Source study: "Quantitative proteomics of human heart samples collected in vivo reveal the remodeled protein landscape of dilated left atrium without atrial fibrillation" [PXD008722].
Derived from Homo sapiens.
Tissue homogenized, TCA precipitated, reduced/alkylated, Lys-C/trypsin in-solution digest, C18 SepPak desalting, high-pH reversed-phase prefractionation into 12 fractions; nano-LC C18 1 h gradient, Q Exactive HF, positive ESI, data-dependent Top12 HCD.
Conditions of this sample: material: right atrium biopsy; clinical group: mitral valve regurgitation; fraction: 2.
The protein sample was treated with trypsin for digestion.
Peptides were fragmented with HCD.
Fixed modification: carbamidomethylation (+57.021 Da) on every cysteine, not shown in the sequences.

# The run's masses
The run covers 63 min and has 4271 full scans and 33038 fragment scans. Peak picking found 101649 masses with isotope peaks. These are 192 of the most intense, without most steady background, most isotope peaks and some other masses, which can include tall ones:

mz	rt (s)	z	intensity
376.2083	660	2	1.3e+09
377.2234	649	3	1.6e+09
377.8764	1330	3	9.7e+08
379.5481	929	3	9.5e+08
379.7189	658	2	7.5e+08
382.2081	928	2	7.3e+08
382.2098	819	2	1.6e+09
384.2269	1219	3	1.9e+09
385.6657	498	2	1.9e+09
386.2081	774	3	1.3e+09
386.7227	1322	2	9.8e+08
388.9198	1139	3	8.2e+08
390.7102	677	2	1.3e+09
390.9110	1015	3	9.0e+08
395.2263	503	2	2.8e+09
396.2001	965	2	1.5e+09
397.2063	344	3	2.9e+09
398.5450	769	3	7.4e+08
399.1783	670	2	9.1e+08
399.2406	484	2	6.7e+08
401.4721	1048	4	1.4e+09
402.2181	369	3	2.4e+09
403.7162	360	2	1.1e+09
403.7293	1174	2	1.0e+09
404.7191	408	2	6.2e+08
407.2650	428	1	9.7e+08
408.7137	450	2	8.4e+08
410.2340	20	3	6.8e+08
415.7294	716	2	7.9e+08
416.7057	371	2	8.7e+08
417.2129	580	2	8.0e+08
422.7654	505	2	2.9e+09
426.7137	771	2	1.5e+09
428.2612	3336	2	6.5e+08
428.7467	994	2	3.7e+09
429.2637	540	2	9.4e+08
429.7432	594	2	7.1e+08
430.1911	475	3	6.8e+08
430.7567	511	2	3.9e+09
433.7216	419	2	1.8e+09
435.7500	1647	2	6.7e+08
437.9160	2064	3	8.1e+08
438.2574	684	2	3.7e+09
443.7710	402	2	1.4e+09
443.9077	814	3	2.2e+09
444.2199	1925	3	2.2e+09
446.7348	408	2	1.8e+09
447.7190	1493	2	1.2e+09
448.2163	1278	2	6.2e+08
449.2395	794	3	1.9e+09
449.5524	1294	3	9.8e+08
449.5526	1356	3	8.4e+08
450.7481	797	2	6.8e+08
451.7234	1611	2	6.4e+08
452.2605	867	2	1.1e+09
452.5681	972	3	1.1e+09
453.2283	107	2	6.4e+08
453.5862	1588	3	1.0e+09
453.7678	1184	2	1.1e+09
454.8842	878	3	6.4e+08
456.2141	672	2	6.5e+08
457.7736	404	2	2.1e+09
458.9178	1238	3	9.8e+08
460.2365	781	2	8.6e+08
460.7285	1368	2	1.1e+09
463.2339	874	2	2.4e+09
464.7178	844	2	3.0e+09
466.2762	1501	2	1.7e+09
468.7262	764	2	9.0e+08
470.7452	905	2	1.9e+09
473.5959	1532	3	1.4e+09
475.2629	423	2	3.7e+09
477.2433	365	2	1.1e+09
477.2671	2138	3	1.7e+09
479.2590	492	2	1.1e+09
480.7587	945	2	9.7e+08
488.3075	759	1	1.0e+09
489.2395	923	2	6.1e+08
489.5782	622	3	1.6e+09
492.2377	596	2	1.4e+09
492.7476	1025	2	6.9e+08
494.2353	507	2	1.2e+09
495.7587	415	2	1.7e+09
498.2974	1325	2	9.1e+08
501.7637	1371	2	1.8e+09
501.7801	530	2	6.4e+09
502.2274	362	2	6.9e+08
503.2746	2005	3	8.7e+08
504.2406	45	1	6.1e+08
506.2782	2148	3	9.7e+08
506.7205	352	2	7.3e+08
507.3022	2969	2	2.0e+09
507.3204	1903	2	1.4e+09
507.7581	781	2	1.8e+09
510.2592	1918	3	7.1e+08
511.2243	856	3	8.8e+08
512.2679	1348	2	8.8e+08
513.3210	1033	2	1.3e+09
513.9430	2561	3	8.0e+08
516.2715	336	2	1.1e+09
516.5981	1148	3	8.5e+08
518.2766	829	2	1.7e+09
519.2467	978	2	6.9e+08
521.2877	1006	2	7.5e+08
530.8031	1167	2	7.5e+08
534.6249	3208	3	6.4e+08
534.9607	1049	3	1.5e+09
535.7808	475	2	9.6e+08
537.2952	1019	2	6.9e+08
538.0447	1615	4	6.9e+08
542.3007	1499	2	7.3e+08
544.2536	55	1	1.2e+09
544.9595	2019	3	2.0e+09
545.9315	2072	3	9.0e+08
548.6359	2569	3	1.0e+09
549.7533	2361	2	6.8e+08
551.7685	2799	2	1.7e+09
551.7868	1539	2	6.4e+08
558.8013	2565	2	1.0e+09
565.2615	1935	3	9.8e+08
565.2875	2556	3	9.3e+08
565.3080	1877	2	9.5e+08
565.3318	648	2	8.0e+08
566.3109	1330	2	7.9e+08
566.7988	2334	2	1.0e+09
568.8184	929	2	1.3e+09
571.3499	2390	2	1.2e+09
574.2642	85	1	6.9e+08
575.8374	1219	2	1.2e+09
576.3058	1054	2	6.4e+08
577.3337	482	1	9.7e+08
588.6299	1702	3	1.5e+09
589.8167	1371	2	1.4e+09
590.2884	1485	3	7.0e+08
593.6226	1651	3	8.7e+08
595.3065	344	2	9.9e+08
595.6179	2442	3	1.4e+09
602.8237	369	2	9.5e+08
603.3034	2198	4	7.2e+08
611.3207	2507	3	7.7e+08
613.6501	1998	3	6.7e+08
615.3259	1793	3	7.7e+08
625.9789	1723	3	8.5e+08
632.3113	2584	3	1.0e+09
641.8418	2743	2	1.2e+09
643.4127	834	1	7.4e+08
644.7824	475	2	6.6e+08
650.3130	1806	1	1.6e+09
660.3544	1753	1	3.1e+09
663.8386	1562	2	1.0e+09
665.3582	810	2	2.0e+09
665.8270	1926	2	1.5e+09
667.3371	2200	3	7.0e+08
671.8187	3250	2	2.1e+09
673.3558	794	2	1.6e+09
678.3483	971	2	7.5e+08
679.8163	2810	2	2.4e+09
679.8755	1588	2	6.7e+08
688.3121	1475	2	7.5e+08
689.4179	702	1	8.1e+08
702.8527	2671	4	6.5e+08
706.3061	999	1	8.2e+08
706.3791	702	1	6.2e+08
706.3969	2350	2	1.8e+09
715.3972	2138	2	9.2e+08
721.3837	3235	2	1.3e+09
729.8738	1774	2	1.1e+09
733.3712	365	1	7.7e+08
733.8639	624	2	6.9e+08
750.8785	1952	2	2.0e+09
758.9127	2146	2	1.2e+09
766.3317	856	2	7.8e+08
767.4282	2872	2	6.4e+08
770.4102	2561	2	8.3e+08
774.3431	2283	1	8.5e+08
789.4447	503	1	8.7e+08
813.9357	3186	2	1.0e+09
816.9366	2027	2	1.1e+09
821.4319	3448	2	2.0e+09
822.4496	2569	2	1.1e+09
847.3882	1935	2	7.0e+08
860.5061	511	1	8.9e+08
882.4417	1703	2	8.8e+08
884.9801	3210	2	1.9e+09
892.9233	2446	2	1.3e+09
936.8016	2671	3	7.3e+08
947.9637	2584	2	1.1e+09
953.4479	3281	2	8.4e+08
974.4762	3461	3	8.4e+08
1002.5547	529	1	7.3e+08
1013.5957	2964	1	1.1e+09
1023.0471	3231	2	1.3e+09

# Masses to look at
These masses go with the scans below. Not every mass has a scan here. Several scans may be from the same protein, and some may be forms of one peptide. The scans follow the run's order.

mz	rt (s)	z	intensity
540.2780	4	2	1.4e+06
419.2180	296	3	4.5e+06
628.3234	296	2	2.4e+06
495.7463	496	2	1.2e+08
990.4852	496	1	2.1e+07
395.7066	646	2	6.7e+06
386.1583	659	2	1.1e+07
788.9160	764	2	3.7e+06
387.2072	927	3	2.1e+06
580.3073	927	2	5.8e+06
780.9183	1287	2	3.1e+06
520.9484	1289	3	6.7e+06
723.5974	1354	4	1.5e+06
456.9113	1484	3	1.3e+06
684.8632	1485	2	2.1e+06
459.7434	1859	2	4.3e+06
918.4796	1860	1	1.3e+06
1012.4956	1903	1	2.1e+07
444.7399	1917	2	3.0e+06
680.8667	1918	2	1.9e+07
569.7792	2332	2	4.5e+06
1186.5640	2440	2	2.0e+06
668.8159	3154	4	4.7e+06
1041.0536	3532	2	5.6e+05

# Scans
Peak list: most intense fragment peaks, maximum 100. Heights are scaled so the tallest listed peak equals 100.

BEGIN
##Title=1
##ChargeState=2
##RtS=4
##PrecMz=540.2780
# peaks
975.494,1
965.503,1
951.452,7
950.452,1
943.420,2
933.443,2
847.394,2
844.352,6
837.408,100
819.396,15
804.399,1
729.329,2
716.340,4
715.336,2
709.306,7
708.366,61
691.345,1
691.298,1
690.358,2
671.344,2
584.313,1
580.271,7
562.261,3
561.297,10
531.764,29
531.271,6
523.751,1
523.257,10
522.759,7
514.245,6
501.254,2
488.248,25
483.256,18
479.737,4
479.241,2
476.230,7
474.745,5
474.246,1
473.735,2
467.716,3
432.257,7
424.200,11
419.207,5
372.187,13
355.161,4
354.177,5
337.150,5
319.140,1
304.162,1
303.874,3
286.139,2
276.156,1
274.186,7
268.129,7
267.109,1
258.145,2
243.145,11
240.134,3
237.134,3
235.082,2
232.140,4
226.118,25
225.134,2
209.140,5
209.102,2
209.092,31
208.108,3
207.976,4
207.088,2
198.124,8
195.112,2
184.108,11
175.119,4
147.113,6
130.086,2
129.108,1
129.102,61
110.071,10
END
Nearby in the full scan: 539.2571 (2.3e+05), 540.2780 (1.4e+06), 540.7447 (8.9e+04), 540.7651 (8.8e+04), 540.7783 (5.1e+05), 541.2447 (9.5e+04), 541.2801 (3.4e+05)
Fragment ions: {"147.113": "y1", "276.156": "y2", "432.257": "y3", "561.297": "y4", "708.366": "y5", "837.408": "y6", "419.207": "y6++", "965.503": "y7", "483.256": "y7++", "243.145": "b2", "372.187": "b3", "804.399": "b6", "933.443": "b7", "129.102": "y1-H2O", "130.086": "y1-NH3", "258.145": "y2-H2O", "690.358": "y5-H2O", "691.345": "y5-NH3", "819.396": "y6-H2O", "474.246": "y7-H2O++", "474.745": "y7-NH3++", "225.134": "b2-H2O", "226.118": "b2-NH3", "354.177": "b3-H2O", "355.161": "b3-NH3", "531.271": "p-H2O++", "531.764": "p-NH3++", "562.261": "int EFER"}
Interpretation: NKEFEREK 99%
From: Isoform 4 of Leucine-rich repeat flightless-interacting protein 1 (LRRFIP1, Q32MZ4-4) (or a close relative)

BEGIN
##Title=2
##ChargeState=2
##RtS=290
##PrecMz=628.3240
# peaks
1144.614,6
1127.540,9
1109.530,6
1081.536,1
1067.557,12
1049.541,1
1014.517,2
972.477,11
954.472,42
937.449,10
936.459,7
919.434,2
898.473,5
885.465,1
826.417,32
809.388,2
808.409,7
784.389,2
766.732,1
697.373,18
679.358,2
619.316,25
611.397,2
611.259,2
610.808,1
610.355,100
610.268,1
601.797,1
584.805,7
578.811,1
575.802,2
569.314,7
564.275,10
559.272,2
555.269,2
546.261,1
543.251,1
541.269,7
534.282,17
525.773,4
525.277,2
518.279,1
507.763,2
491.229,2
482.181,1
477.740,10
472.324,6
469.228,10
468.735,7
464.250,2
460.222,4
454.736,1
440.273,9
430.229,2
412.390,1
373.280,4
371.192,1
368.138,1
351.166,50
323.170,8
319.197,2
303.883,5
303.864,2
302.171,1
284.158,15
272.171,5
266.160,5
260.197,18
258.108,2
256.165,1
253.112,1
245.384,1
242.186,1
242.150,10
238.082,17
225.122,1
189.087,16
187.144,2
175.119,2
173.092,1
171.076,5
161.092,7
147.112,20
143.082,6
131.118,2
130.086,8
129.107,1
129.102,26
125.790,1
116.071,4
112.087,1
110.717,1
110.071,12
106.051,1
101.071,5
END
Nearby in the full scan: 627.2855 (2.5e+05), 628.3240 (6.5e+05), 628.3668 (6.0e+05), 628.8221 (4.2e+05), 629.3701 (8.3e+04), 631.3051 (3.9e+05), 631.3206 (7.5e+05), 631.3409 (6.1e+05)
Fragment ions: {"147.112": "y1", "440.273": "y3", "569.314": "y4", "697.373": "y5", "826.417": "y6", "954.472": "y7", "477.740": "y7++", "1067.557": "y8", "534.282": "y8++", "584.805": "y9++", "189.087": "b2", "302.171": "b3", "430.229": "b4", "559.272": "b5", "972.477": "b8", "1109.530": "b9", "555.269": "b9++", "129.102": "y1-H2O", "130.086": "y1-NH3", "266.160": "y2-H2O", "679.358": "y5-H2O", "808.409": "y6-H2O", "809.388": "y6-NH3", "936.459": "y7-H2O", "937.449": "y7-NH3", "468.735": "y7-H2O++", "469.228": "y7-NH3++", "1049.541": "y8-H2O", "525.277": "y8-H2O++", "525.773": "y8-NH3++", "575.802": "y9-H2O++", "171.076": "b2-H2O", "284.158": "b3-H2O", "546.261": "b9-H2O++", "161.092": "a2", "1081.536": "a9", "619.316": "p-H2O++", "242.150": "int IQ", "258.108": "int QE", "371.192": "int IQE", "543.251": "int EQER", "101.071": "imm Q", "110.071": "imm H", "112.087": "imm R-NH3"}
Interpretation: STIQEQERHK 99%
From: Isoform 4 of Microtubule-associated protein 4 (MAP4, P27816-4) (or a close relative)

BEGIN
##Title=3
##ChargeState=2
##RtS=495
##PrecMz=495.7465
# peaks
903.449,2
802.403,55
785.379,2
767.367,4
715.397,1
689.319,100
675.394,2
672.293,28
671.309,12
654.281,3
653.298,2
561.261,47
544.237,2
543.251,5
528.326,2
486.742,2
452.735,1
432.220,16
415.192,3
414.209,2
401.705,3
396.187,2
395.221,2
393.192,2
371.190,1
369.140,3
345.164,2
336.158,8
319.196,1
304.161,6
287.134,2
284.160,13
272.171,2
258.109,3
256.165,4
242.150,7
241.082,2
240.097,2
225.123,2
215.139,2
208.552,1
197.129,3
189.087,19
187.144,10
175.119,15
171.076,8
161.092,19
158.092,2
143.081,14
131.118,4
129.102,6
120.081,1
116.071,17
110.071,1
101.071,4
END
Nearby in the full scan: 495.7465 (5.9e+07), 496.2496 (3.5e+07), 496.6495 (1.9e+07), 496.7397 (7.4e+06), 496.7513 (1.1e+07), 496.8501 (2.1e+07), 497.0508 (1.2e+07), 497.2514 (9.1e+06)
Compared with scan 2, the neutral mass is about 265.15 Da lighter. Shared peaks include that scan's b2. Moved by the same mass: scan 2's y3 to 175.119 (y1 here), y4 to 304.161 (y2 here), y5 to 432.220 (y3 here), y6 to 561.261 (y4 here), y7 to 689.319 (y5 here).
Fragment ions: {"175.119": "y1", "304.161": "y2", "432.220": "y3", "561.261": "y4", "689.319": "y5", "345.164": "y5++", "802.403": "y6", "401.705": "y6++", "903.449": "y7", "189.087": "b2", "158.092": "y1-NH3", "287.134": "y2-NH3", "414.209": "y3-H2O", "415.192": "y3-NH3", "543.251": "y4-H2O", "544.237": "y4-NH3", "671.309": "y5-H2O", "672.293": "y5-NH3", "336.158": "y5-H2O++", "785.379": "y6-NH3", "393.192": "y6-NH3++", "171.076": "b2-H2O", "284.160": "b3-H2O", "161.092": "a2", "486.742": "p-H2O++", "187.144": "int TI-CO", "197.129": "int TI-H2O", "215.139": "int TI", "240.097": "int QE-H2O", "242.150": "int IQ", "258.109": "int QE", "371.190": "int IQE", "101.071": "imm Q"}
Interpretation: STIQEQER 99%
From: Isoform 4 of Microtubule-associated protein 4 (MAP4, P27816-4) (or a close relative)

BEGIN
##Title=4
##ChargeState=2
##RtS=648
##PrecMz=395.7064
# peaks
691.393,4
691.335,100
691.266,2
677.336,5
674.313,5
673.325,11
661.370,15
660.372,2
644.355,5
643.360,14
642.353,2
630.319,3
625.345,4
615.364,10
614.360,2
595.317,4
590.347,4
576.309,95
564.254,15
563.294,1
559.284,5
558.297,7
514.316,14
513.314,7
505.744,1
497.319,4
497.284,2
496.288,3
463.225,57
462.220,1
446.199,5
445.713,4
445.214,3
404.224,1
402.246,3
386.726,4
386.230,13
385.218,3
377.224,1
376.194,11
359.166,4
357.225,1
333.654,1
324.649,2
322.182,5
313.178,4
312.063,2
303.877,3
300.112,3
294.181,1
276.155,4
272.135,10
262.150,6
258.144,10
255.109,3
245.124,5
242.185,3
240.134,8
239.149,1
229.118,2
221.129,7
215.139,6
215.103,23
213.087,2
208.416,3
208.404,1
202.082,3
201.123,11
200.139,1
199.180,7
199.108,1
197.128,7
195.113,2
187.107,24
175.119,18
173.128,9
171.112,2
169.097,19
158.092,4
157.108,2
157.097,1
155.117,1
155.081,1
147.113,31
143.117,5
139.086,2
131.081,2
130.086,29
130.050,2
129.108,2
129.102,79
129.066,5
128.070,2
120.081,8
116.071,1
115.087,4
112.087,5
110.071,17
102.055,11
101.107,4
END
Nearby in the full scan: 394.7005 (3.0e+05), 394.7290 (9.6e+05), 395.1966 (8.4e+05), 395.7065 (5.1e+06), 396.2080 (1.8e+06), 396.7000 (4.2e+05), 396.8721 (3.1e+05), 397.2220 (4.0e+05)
Fragment ions: {"175.119": "y1", "262.150": "y2", "376.194": "y3", "463.225": "y4", "576.309": "y5", "691.335": "y6", "215.103": "b2", "157.108": "y1-H2O", "158.092": "y1-NH3", "245.124": "y2-NH3", "359.166": "y3-NH3", "445.214": "y4-H2O", "446.199": "y4-NH3", "558.297": "y5-H2O", "559.284": "y5-NH3", "673.325": "y6-H2O", "674.313": "y6-NH3", "187.107": "a2", "173.128": "int LS-CO", "201.123": "int LS", "202.082": "int SN", "229.118": "int DL", "112.087": "imm R-NH3"}
Interpretation: VDLSNSR 99%
From: Kinesin-like protein KIF13A (KIF13A, Q9H1H9)

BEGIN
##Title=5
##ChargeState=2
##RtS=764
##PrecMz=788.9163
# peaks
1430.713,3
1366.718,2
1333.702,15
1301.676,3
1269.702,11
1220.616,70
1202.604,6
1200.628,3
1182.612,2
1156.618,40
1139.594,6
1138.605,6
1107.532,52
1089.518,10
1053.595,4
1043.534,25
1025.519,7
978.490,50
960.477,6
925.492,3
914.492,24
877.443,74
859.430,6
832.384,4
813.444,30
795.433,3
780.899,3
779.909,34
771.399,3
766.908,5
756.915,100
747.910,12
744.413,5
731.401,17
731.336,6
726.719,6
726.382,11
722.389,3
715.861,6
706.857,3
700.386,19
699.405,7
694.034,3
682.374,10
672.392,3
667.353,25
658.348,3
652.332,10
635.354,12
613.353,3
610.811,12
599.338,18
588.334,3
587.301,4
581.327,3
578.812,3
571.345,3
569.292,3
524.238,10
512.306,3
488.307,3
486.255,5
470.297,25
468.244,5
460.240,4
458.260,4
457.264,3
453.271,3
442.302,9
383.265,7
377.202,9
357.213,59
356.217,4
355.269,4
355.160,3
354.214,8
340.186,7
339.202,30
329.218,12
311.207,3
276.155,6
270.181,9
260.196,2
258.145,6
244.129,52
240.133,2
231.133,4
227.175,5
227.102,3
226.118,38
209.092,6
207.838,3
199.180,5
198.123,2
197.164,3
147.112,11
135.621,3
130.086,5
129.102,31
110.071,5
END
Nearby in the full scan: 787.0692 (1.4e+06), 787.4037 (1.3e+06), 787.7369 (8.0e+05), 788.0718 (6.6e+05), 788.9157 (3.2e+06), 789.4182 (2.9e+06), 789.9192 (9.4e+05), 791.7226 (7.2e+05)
Fragment ions: {"147.112": "y1", "276.155": "y2", "377.202": "y3", "524.238": "y4", "652.332": "y5", "877.443": "y7", "978.490": "y8", "1107.532": "y9", "1220.616": "y10", "610.811": "y10++", "1333.702": "y11", "667.353": "y11++", "731.401": "y12++", "244.129": "b2", "357.213": "b3", "470.297": "b4", "599.338": "b5", "700.386": "b6", "925.492": "b8", "1053.595": "b9", "1200.628": "b10", "1301.676": "b11", "1430.713": "b12", "715.861": "b12++", "129.102": "y1-H2O", "130.086": "y1-NH3", "258.145": "y2-H2O", "460.240": "y4-CH4SO", "588.334": "y5-CH4SO", "813.444": "y7-CH4SO", "859.430": "y7-H2O", "914.492": "y8-CH4SO", "960.477": "y8-H2O", "1043.534": "y9-CH4SO", "1089.518": "y9-H2O", "1156.618": "y10-CH4SO", "1202.604": "y10-H2O", "578.812": "y10-CH4SO++", "1269.702": "y11-CH4SO", "635.354": "y11-CH4SO++", "658.348": "y11-H2O++", "699.405": "y12-CH4SO++", "722.389": "y12-H2O++", "226.118": "b2-H2O", "227.102": "b2-NH3", "339.202": "b3-H2O", "340.186": "b3-NH3", "453.271": "b4-NH3", "581.327": "b5-H2O", "682.374": "b6-H2O", "1182.612": "b10-H2O", "1366.718": "b12-CH4SO", "706.857": "b12-H2O++", "329.218": "a3", "442.302": "a4", "571.345": "a5", "672.392": "a6", "756.915": "p-CH4SO++", "779.909": "p-H2O++", "199.180": "int IL-CO", "227.175": "int IL", "354.214": "int PQK", "355.269": "int KIL", "356.217": "int ILE", "457.264": "int ILET", "731.336": "int PQKM(ox)TE"}
Interpretation: DKILETPQKM(ox)TEK 99%
From: Isoform 4 of Microtubule-associated protein 4 (MAP4, P27816-4) (or a close relative)

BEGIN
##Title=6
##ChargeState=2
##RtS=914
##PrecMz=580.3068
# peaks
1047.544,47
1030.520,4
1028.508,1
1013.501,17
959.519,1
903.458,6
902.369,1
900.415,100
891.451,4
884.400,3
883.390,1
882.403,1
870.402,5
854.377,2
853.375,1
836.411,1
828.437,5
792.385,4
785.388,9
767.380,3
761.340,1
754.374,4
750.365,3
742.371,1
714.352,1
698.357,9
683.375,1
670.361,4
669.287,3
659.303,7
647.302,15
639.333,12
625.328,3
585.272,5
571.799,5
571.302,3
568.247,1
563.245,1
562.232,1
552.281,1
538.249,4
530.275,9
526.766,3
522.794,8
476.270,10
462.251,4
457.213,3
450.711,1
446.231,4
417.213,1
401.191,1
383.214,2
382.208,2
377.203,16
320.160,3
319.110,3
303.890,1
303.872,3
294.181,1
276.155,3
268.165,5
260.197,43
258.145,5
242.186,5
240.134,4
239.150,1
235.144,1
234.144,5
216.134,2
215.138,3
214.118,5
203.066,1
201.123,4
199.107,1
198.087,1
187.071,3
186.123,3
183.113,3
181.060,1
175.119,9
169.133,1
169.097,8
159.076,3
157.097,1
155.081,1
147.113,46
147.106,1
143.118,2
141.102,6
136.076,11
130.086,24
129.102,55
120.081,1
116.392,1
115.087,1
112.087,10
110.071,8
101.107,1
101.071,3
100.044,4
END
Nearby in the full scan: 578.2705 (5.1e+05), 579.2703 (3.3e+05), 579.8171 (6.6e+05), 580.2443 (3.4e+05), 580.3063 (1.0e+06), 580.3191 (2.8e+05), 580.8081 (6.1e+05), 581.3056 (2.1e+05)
Fragment ions: {"147.113": "y1", "260.197": "y2", "462.251": "y4", "522.794": "y9++", "187.071": "b2", "457.213": "b4", "585.272": "b5", "698.357": "b6", "785.388": "b7", "900.415": "b8", "450.711": "b8++", "1013.501": "b9", "129.102": "y1-H2O", "130.086": "y1-NH3", "242.186": "y2-H2O", "568.247": "b5-NH3", "767.380": "b7-H2O", "882.403": "b8-H2O", "883.390": "b8-NH3", "159.076": "a2", "670.361": "a6", "571.302": "p-H2O++", "183.113": "int IS-H2O", "201.123": "int IS", "203.066": "int SD", "101.071": "imm Q", "101.107": "imm K", "112.087": "imm R-NH3"}
Interpretation: DANRQISDLK 99%
From: Isoform 4 of Leucine-rich repeat flightless-interacting protein 1 (LRRFIP1, Q32MZ4-4)

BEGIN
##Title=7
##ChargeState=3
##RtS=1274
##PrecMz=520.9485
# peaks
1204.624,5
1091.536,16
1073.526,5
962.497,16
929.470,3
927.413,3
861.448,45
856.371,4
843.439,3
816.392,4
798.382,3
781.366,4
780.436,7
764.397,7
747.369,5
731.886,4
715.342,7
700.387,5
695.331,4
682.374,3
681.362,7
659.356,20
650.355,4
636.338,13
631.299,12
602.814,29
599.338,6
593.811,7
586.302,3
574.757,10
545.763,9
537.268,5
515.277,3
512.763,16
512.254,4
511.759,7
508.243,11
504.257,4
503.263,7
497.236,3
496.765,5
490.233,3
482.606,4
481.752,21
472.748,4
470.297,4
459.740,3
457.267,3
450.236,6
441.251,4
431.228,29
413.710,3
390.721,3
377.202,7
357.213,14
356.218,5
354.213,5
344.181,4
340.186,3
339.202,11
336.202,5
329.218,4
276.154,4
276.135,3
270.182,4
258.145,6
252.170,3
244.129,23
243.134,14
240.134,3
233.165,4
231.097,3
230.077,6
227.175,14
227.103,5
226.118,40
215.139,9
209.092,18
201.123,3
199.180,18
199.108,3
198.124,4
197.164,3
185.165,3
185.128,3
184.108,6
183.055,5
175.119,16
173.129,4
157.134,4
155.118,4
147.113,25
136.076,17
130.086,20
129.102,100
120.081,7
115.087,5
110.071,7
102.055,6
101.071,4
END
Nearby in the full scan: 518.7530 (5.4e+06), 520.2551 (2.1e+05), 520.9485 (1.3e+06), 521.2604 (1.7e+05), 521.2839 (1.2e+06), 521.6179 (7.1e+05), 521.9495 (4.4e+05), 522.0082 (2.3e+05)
Compared with scan 5, this peptide measures about 15.99 Da lighter. The peaks in common include that scan's b2, b3, b4, b5, b6, y1, y2 and y3. Moved by the same mass: scan 5's y4 to 508.243, y5 to 636.338, y7 to 861.448, y8 to 962.497, y9 to 1091.536.
Fragment ions: {"147.113": "y1", "276.154": "y2", "377.202": "y3", "508.243": "y4", "636.338": "y5", "764.397": "y6", "861.448": "y7", "431.228": "y7++", "962.497": "y8", "481.752": "y8++", "1091.536": "y9", "1204.624": "y10", "602.814": "y10++", "659.356": "y11++", "482.606": "y12+++", "244.129": "b2", "357.213": "b3", "470.297": "b4", "599.338": "b5", "700.387": "b6", "129.102": "y1-H2O", "130.086": "y1-NH3", "258.145": "y2-H2O", "490.233": "y4-H2O", "747.369": "y6-NH3", "843.439": "y7-H2O", "472.748": "y8-H2O++", "1073.526": "y9-H2O", "537.268": "y9-H2O++", "593.811": "y10-H2O++", "650.355": "y11-H2O++", "226.118": "b2-H2O", "227.103": "b2-NH3", "339.202": "b3-H2O", "340.186": "b3-NH3", "682.374": "b6-H2O", "329.218": "a3", "515.277": "p-NH3+++", "199.108": "int TP", "199.180": "int IL-CO", "215.139": "int LE-CO", "227.175": "int IL", "231.097": "int ET", "243.134": "int LE", "344.181": "int LET", "354.213": "int PQK", "356.218": "int ILE", "457.267": "int ILET", "586.302": "int PQKMT", "715.342": "int PQKMTE", "101.071": "imm Q", "102.055": "imm E"}
Interpretation: DKILETPQKMTEK 99%
From: Isoform 4 of Microtubule-associated protein 4 (MAP4, P27816-4) (or a close relative)

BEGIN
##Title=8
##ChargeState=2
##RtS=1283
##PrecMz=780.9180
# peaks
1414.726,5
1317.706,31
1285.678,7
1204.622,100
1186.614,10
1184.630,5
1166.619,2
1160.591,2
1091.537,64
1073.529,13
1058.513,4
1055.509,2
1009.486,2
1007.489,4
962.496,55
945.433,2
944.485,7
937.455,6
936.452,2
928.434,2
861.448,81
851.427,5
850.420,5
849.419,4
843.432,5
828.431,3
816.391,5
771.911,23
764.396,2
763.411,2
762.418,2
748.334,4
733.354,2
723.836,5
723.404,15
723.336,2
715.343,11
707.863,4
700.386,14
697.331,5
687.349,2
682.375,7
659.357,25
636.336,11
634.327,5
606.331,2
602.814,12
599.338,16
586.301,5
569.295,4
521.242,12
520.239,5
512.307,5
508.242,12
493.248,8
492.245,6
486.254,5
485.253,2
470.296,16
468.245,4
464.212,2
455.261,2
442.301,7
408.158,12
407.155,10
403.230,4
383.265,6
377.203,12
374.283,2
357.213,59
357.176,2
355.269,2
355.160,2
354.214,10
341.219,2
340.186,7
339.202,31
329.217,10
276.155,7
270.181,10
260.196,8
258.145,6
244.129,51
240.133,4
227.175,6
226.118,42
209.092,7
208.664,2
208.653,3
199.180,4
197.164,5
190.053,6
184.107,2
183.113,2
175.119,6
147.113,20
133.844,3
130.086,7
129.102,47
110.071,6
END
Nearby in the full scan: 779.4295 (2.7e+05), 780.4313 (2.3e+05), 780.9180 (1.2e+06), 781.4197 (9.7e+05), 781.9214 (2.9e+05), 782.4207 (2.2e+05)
Same neutral mass as scan 7, in a different charge state and at about the same time. Shared peaks include scan 7's y5, y6, y7, y8, y9, y10, y10++ and y11++.
Fragment ions: {"147.113": "y1", "276.155": "y2", "377.203": "y3", "508.242": "y4", "636.336": "y5", "764.396": "y6", "861.448": "y7", "962.496": "y8", "1091.537": "y9", "1204.622": "y10", "602.814": "y10++", "1317.706": "y11", "659.357": "y11++", "723.404": "y12++", "244.129": "b2", "357.213": "b3", "470.296": "b4", "599.338": "b5", "700.386": "b6", "1184.630": "b10", "1285.678": "b11", "1414.726": "b12", "707.863": "b12++", "129.102": "y1-H2O", "130.086": "y1-NH3", "258.145": "y2-H2O", "843.432": "y7-H2O", "944.485": "y8-H2O", "1073.529": "y9-H2O", "1186.614": "y10-H2O", "226.118": "b2-H2O", "339.202": "b3-H2O", "340.186": "b3-NH3", "682.375": "b6-H2O", "1166.619": "b10-H2O", "329.217": "a3", "442.301": "a4", "771.911": "p-H2O++", "199.180": "int IL-CO", "227.175": "int IL", "354.214": "int PQK", "355.269": "int KIL", "455.261": "int TPQK", "485.253": "int PQKM", "586.301": "int PQKMT", "715.343": "int PQKMTE"}
Interpretation: DKILETPQKMTEK 99%
From: Isoform 4 of Microtubule-associated protein 4 (MAP4, P27816-4) (or a close relative)

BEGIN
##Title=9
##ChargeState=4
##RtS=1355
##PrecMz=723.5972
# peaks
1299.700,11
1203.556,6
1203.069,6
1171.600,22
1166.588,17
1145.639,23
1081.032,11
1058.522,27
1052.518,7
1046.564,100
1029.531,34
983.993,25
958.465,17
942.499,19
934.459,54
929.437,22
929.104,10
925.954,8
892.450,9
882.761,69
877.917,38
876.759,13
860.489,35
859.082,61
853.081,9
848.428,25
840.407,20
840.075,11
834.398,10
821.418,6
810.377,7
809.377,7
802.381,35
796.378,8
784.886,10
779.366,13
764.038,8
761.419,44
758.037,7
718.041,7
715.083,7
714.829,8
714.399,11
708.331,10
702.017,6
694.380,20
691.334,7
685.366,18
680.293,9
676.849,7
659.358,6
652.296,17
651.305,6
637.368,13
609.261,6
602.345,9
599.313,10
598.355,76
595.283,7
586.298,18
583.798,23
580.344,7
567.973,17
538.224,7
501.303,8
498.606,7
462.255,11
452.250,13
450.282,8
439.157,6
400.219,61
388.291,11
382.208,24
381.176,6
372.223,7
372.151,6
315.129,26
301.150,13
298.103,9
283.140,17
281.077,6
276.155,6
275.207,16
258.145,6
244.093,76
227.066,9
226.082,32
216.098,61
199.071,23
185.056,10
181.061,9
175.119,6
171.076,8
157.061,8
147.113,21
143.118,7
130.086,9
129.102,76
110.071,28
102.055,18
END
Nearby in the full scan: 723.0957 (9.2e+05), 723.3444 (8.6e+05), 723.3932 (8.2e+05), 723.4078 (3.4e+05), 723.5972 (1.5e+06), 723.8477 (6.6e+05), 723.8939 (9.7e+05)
Fragment ions: {"147.113": "y1", "276.155": "y2", "462.255": "y4", "599.313": "y5", "942.499": "y9", "1029.531": "y10", "1166.588": "y11", "583.798": "y11++", "676.849": "y13++", "784.886": "y15++", "877.917": "y17++", "934.459": "y18++", "983.993": "y19++", "1052.518": "y20++", "702.017": "y20+++", "1081.032": "y21++", "764.038": "y22+++", "1203.069": "y23++", "802.381": "y23+++", "840.075": "y24+++", "859.082": "y25+++", "882.761": "y26+++", "244.093": "b2", "315.129": "b3", "372.151": "b4", "129.102": "y1-H2O", "130.086": "y1-NH3", "258.145": "y2-H2O", "840.407": "y16-H2O++", "925.954": "y18-NH3++", "226.082": "b2-H2O", "227.066": "b2-NH3", "298.103": "b3-NH3", "652.296": "b13-H2O++", "216.098": "a2", "439.157": "int DEGH", "102.055": "imm E", "110.071": "imm H"}
Interpretation: NEAGIDEGHVIGESESVHSGASKHSVEK with an M+2 precursor 99%
From: Isoform 4 of Microtubule-associated protein 4 (MAP4, P27816-4)

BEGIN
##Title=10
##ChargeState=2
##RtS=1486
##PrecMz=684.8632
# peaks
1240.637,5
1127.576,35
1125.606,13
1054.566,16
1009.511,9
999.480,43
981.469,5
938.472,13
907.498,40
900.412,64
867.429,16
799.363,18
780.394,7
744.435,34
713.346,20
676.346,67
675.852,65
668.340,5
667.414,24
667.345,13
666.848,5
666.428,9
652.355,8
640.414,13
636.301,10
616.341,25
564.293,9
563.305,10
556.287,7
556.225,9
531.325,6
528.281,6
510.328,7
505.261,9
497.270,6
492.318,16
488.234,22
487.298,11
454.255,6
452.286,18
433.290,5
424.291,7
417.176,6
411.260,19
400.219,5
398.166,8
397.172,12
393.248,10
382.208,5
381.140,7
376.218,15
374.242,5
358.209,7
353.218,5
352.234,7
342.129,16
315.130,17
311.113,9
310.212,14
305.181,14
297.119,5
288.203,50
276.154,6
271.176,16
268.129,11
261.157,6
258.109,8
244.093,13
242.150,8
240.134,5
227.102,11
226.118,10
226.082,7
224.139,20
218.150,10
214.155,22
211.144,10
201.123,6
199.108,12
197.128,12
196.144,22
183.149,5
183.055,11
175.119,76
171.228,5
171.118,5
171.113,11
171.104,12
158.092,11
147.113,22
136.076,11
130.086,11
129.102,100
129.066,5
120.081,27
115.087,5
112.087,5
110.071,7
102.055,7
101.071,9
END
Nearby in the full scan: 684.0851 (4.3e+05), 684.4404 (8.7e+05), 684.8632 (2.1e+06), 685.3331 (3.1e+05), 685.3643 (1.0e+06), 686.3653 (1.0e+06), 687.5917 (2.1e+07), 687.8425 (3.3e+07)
Fragment ions: {"147.113": "y1", "218.150": "y2", "305.181": "y3", "376.218": "y4", "505.261": "y5", "636.301": "y6", "799.363": "y7", "900.412": "y8", "999.480": "y9", "1127.576": "y10", "564.293": "y10++", "242.150": "b2", "129.102": "y1-H2O", "130.086": "y1-NH3", "201.123": "y2-NH3", "358.209": "y4-H2O", "488.234": "y5-NH3", "981.469": "y9-H2O", "224.139": "b2-H2O", "352.234": "b3-H2O", "353.218": "b3-NH3", "452.286": "b4-NH3", "101.071": "a1", "214.155": "a2", "675.852": "p-H2O++", "676.346": "p-NH3++", "102.055": "imm E", "136.076": "imm Y"}
Interpretation: QLKVTYMEASAK 99%
From: Ras-related protein R-Ras2 (RRAS2, P62070)

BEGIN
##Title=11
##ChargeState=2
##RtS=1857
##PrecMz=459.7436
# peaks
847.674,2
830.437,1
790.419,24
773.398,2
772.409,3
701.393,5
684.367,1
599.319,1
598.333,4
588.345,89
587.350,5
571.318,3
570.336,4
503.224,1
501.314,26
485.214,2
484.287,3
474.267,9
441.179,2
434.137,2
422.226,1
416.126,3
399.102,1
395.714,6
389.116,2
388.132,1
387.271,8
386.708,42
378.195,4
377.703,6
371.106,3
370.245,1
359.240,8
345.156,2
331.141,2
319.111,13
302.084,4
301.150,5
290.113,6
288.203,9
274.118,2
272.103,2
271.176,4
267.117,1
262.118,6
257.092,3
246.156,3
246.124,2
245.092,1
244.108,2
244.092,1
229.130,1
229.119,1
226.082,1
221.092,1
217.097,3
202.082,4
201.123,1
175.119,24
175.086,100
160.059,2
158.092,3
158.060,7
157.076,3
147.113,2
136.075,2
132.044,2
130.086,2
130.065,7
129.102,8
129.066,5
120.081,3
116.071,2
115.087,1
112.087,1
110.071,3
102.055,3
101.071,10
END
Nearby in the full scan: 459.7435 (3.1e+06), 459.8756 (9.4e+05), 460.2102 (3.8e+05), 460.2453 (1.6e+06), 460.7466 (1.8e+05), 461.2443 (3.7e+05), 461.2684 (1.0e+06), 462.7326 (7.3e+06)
Fragment ions: {"175.119": "y1", "288.203": "y2", "387.271": "y3", "501.314": "y4", "588.345": "y5", "790.419": "y6", "395.714": "y6++", "129.066": "b2", "331.141": "b3", "158.092": "y1-NH3", "271.176": "y2-NH3", "370.245": "y3-NH3", "484.287": "y4-NH3", "570.336": "y5-H2O", "571.318": "y5-NH3", "772.409": "y6-H2O", "773.398": "y6-NH3", "386.708": "y6-H2O++", "422.226": "y7-H2O++", "101.071": "a2", "202.082": "int SN", "246.124": "int AW(ox)-CO", "262.118": "int W(ox)S-CO", "272.103": "int W(ox)S-H2O", "274.118": "int AW(ox)", "290.113": "int W(ox)S", "301.150": "int SNV", "503.224": "int W(ox)SNV", "112.087": "imm R-NH3"}
Interpretation: GAW(ox)SNVLR 90%
From: ADP/ATP translocase 1 (SLC25A4, P12235) (or a close relative)

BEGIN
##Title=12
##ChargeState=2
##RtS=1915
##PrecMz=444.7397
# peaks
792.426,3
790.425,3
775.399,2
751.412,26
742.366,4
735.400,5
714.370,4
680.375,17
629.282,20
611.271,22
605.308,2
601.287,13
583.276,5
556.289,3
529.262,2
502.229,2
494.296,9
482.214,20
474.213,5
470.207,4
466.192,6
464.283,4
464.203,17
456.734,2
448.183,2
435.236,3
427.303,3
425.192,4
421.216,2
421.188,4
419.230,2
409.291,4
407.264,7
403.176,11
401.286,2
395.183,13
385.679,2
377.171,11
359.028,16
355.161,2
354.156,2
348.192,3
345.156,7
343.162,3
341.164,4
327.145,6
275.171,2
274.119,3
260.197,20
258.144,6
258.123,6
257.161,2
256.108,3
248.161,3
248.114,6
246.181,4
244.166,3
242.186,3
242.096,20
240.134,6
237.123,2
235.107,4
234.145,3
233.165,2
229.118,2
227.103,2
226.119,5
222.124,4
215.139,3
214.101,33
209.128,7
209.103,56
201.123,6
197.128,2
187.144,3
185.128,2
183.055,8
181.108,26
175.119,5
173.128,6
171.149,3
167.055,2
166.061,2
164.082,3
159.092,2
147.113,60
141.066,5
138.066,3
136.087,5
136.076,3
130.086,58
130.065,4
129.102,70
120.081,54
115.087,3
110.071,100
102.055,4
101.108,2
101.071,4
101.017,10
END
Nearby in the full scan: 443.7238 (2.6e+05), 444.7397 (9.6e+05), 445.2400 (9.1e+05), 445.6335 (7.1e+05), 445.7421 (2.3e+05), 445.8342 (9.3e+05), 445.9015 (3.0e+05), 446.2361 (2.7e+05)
Fragment ions: {"147.113": "y1", "260.197": "y2", "407.264": "y3", "494.296": "y4", "680.375": "y5", "751.412": "y6", "209.103": "b2", "395.183": "b3", "482.214": "b4", "629.282": "b5", "742.366": "b6", "129.102": "y1-H2O", "130.086": "y1-NH3", "242.186": "y2-H2O", "377.171": "b3-H2O", "464.203": "b4-H2O", "611.271": "b5-H2O", "181.108": "a2", "601.287": "a5", "714.370": "a6", "235.107": "int SF", "256.108": "int WS-H2O", "258.123": "int AW", "274.119": "int WS", "327.145": "int AWS-H2O", "345.156": "int AWS", "348.192": "int SFL", "403.176": "int WSF-H2O", "421.188": "int WSF", "101.108": "imm K", "110.071": "imm H", "120.081": "imm F", "159.092": "imm W"}
Interpretation: HAWSFLK 99%
From: ADP/ATP translocase 1 (SLC25A4, P12235)

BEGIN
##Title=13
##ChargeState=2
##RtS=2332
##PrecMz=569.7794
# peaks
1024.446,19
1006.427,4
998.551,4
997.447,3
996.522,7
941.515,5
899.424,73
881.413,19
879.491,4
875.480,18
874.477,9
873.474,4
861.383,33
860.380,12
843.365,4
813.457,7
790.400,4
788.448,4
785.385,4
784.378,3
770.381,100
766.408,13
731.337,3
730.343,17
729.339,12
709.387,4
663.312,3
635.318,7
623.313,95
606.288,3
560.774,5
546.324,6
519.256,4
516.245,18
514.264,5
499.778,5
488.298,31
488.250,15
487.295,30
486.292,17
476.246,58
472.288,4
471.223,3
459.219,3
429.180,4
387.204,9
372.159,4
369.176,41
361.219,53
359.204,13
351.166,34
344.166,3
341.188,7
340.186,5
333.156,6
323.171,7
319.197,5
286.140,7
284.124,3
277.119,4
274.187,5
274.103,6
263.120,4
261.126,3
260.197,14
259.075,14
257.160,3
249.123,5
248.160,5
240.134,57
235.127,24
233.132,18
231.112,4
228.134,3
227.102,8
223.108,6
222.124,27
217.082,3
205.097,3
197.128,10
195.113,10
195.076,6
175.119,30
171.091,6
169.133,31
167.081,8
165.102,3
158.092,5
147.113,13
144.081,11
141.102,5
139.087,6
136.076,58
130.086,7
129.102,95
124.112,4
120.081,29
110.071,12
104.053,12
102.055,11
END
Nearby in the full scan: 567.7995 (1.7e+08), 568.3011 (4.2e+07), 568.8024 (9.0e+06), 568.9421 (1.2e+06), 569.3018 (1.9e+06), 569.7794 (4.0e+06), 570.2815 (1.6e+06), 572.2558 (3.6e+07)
Fragment ions: {"175.119": "y1", "274.187": "y2", "361.219": "y3", "476.246": "y4", "623.313": "y5", "770.381": "y6", "899.424": "y7", "514.264": "y8++", "240.134": "b2", "369.176": "b3", "516.245": "b4", "663.312": "b5", "158.092": "y1-NH3", "257.160": "y2-NH3", "459.219": "y4-NH3", "606.288": "y5-NH3", "881.413": "y7-H2O", "222.124": "b2-H2O", "223.108": "b2-NH3", "351.166": "b3-H2O", "488.250": "a4", "635.318": "a5", "560.774": "p-H2O++", "249.123": "int EF-CO", "277.119": "int EF", "102.055": "imm E", "120.081": "imm F"}
Interpretation: (pyro)-QKEFFDSVR 99%
From: Isoform 4 of Leucine-rich repeat flightless-interacting protein 1 (LRRFIP1, Q32MZ4-4)

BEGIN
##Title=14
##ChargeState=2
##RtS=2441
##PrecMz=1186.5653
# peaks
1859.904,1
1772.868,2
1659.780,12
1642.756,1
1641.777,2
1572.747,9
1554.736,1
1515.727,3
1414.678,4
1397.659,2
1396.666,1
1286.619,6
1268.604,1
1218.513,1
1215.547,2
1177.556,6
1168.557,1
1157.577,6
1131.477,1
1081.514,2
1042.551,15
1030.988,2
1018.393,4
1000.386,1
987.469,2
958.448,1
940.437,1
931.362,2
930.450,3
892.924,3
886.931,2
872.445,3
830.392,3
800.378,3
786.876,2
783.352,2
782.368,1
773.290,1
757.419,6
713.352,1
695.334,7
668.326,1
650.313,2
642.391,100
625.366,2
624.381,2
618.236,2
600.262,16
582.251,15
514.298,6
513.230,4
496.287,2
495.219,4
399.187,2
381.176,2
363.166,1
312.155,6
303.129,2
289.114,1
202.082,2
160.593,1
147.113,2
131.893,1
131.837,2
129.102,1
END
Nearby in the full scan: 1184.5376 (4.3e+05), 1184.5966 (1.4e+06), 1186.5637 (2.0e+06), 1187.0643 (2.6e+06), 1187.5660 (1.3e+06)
Fragment ions: {"147.113": "y1", "642.391": "y5", "757.419": "y6", "872.445": "y7", "1042.551": "y9", "1157.577": "y10", "1286.619": "y11", "1414.678": "y12", "1515.727": "y13", "1572.747": "y14", "786.876": "y14++", "1659.780": "y15", "830.392": "y15++", "1772.868": "y16", "886.931": "y16++", "1859.904": "y17", "930.450": "y17++", "987.469": "y18++", "1030.988": "y19++", "1081.514": "y20++", "312.155": "b3", "399.187": "b4", "513.230": "b5", "600.262": "b6", "713.352": "b7", "800.378": "b8", "958.448": "b10", "1215.547": "b12", "129.102": "y1-H2O", "624.381": "y5-H2O", "625.366": "y5-NH3", "1268.604": "y11-H2O", "1396.666": "y12-H2O", "1397.659": "y12-NH3", "1554.736": "y14-H2O", "1641.777": "y15-H2O", "1642.756": "y15-NH3", "381.176": "b4-H2O", "495.219": "b5-H2O", "582.251": "b6-H2O", "695.334": "b7-H2O", "782.368": "b8-H2O", "783.352": "b8-NH3", "940.437": "b10-H2O", "1177.556": "p-H2O++", "202.082": "int SN", "289.114": "int SNS", "303.129": "int TSN", "496.287": "int PRLE"}
Interpretation: (pyro)-QVTSNSLSGTQEDGLDDPRLEK 99%
From: Alpha-2-macroglobulin receptor-associated protein (LRPAP1, P30533)

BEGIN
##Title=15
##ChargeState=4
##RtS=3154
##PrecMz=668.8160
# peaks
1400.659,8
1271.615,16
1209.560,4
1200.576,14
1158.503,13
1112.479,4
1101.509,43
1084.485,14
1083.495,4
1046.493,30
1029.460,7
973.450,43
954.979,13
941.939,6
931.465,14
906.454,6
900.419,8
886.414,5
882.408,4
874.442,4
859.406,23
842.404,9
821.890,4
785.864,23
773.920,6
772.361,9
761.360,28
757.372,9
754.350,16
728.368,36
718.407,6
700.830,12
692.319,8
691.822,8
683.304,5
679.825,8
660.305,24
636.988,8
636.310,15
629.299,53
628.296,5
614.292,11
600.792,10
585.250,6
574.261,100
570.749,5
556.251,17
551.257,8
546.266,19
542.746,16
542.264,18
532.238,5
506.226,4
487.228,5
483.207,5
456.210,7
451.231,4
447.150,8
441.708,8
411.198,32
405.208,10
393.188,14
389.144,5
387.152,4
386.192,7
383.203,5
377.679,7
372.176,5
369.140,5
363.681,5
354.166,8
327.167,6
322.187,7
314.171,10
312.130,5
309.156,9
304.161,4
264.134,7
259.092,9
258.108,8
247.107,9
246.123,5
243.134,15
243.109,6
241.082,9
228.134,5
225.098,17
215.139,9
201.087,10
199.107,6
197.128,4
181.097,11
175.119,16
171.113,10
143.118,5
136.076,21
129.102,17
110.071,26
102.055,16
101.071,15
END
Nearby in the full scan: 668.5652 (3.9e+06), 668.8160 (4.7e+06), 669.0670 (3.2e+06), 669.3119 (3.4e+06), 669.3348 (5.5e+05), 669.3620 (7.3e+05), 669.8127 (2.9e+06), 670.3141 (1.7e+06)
Fragment ions: -
Interpretation: unidentified

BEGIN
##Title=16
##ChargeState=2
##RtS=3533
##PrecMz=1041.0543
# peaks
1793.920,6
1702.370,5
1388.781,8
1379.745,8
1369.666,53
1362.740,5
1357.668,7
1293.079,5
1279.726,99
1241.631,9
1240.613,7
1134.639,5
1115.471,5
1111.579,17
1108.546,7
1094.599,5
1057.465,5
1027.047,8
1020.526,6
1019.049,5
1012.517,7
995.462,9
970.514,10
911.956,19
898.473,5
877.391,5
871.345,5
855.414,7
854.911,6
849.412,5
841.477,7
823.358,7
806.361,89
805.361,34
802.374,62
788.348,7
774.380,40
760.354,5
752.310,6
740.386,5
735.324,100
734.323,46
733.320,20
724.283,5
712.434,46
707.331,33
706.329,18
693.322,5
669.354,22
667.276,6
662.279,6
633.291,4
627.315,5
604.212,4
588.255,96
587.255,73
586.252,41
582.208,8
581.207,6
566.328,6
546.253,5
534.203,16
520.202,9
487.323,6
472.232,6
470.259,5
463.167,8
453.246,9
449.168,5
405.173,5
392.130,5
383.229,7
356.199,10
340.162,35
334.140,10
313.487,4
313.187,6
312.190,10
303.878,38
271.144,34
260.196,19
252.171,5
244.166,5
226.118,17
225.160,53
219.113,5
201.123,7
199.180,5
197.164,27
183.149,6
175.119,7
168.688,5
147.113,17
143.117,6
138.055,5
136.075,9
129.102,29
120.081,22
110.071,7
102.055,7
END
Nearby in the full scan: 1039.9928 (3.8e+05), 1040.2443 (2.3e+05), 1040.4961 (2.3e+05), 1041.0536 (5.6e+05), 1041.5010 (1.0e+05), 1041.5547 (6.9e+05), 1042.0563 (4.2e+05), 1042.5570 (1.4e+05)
Fragment ions: -
Interpretation: none found

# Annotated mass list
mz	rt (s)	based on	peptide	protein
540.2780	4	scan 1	NKEFEREK	LRRFIP1 (or a close relative)
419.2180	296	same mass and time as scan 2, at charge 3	STIQEQERHK	MAP4 (or a close relative)
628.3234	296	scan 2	STIQEQERHK	MAP4 (or a close relative)
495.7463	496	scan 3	STIQEQER	MAP4 (or a close relative)
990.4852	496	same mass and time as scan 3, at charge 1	STIQEQER	MAP4 (or a close relative)
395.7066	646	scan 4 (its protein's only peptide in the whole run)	VDLSNSR	KIF13A (rests on one peptide)
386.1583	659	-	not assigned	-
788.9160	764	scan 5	DKILETPQKM(ox)TEK	MAP4 (or a close relative)
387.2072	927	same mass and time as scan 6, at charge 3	DANRQISDLK	LRRFIP1
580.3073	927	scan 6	DANRQISDLK	LRRFIP1
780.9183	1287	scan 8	DKILETPQKMTEK	MAP4 (or a close relative)
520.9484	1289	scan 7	DKILETPQKMTEK	MAP4 (or a close relative)
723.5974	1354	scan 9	NEAGIDEGHVIGESESVHSGASKHSVEK with an M+2 precursor	MAP4
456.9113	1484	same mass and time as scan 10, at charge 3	QLKVTYMEASAK	RRAS2
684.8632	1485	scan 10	QLKVTYMEASAK	RRAS2
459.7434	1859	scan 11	GAW(ox)SNVLR	SLC25A4 (or a close relative)
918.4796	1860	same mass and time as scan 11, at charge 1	GAW(ox)SNVLR	SLC25A4 (or a close relative)
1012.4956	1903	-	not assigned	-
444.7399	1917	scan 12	HAWSFLK	SLC25A4
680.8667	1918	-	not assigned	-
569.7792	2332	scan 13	(pyro)-QKEFFDSVR	LRRFIP1
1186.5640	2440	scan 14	(pyro)-QVTSNSLSGTQEDGLDDPRLEK	LRPAP1
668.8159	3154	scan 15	not assigned	-
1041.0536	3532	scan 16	not assigned	-

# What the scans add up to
- Scans 1, 6 and 13: 3 peptides of Isoform 4 of Leucine-rich repeat flightless-interacting protein 1 (LRRFIP1, Q32MZ4-4). These scans cover residues 345-352, 413-421 and 544-553 of its 640 residues. 1 of the peptides could also come from a close relative.
- Scans 2, 3, 5, 7, 8 and 9: 4 peptides of Isoform 4 of Microtubule-associated protein 4 (MAP4, P27816-4). These scans cover residues 146-173, 335-347 and 387-396 of its 872 residues. 3 of the peptides could also come from a close relative.
- Scans 11 and 12: 2 peptides of ADP/ATP translocase 1 (SLC25A4, P12235). These scans cover residues 4-10 and 273-280 of its 298 residues. 1 of the peptides could also come from a close relative.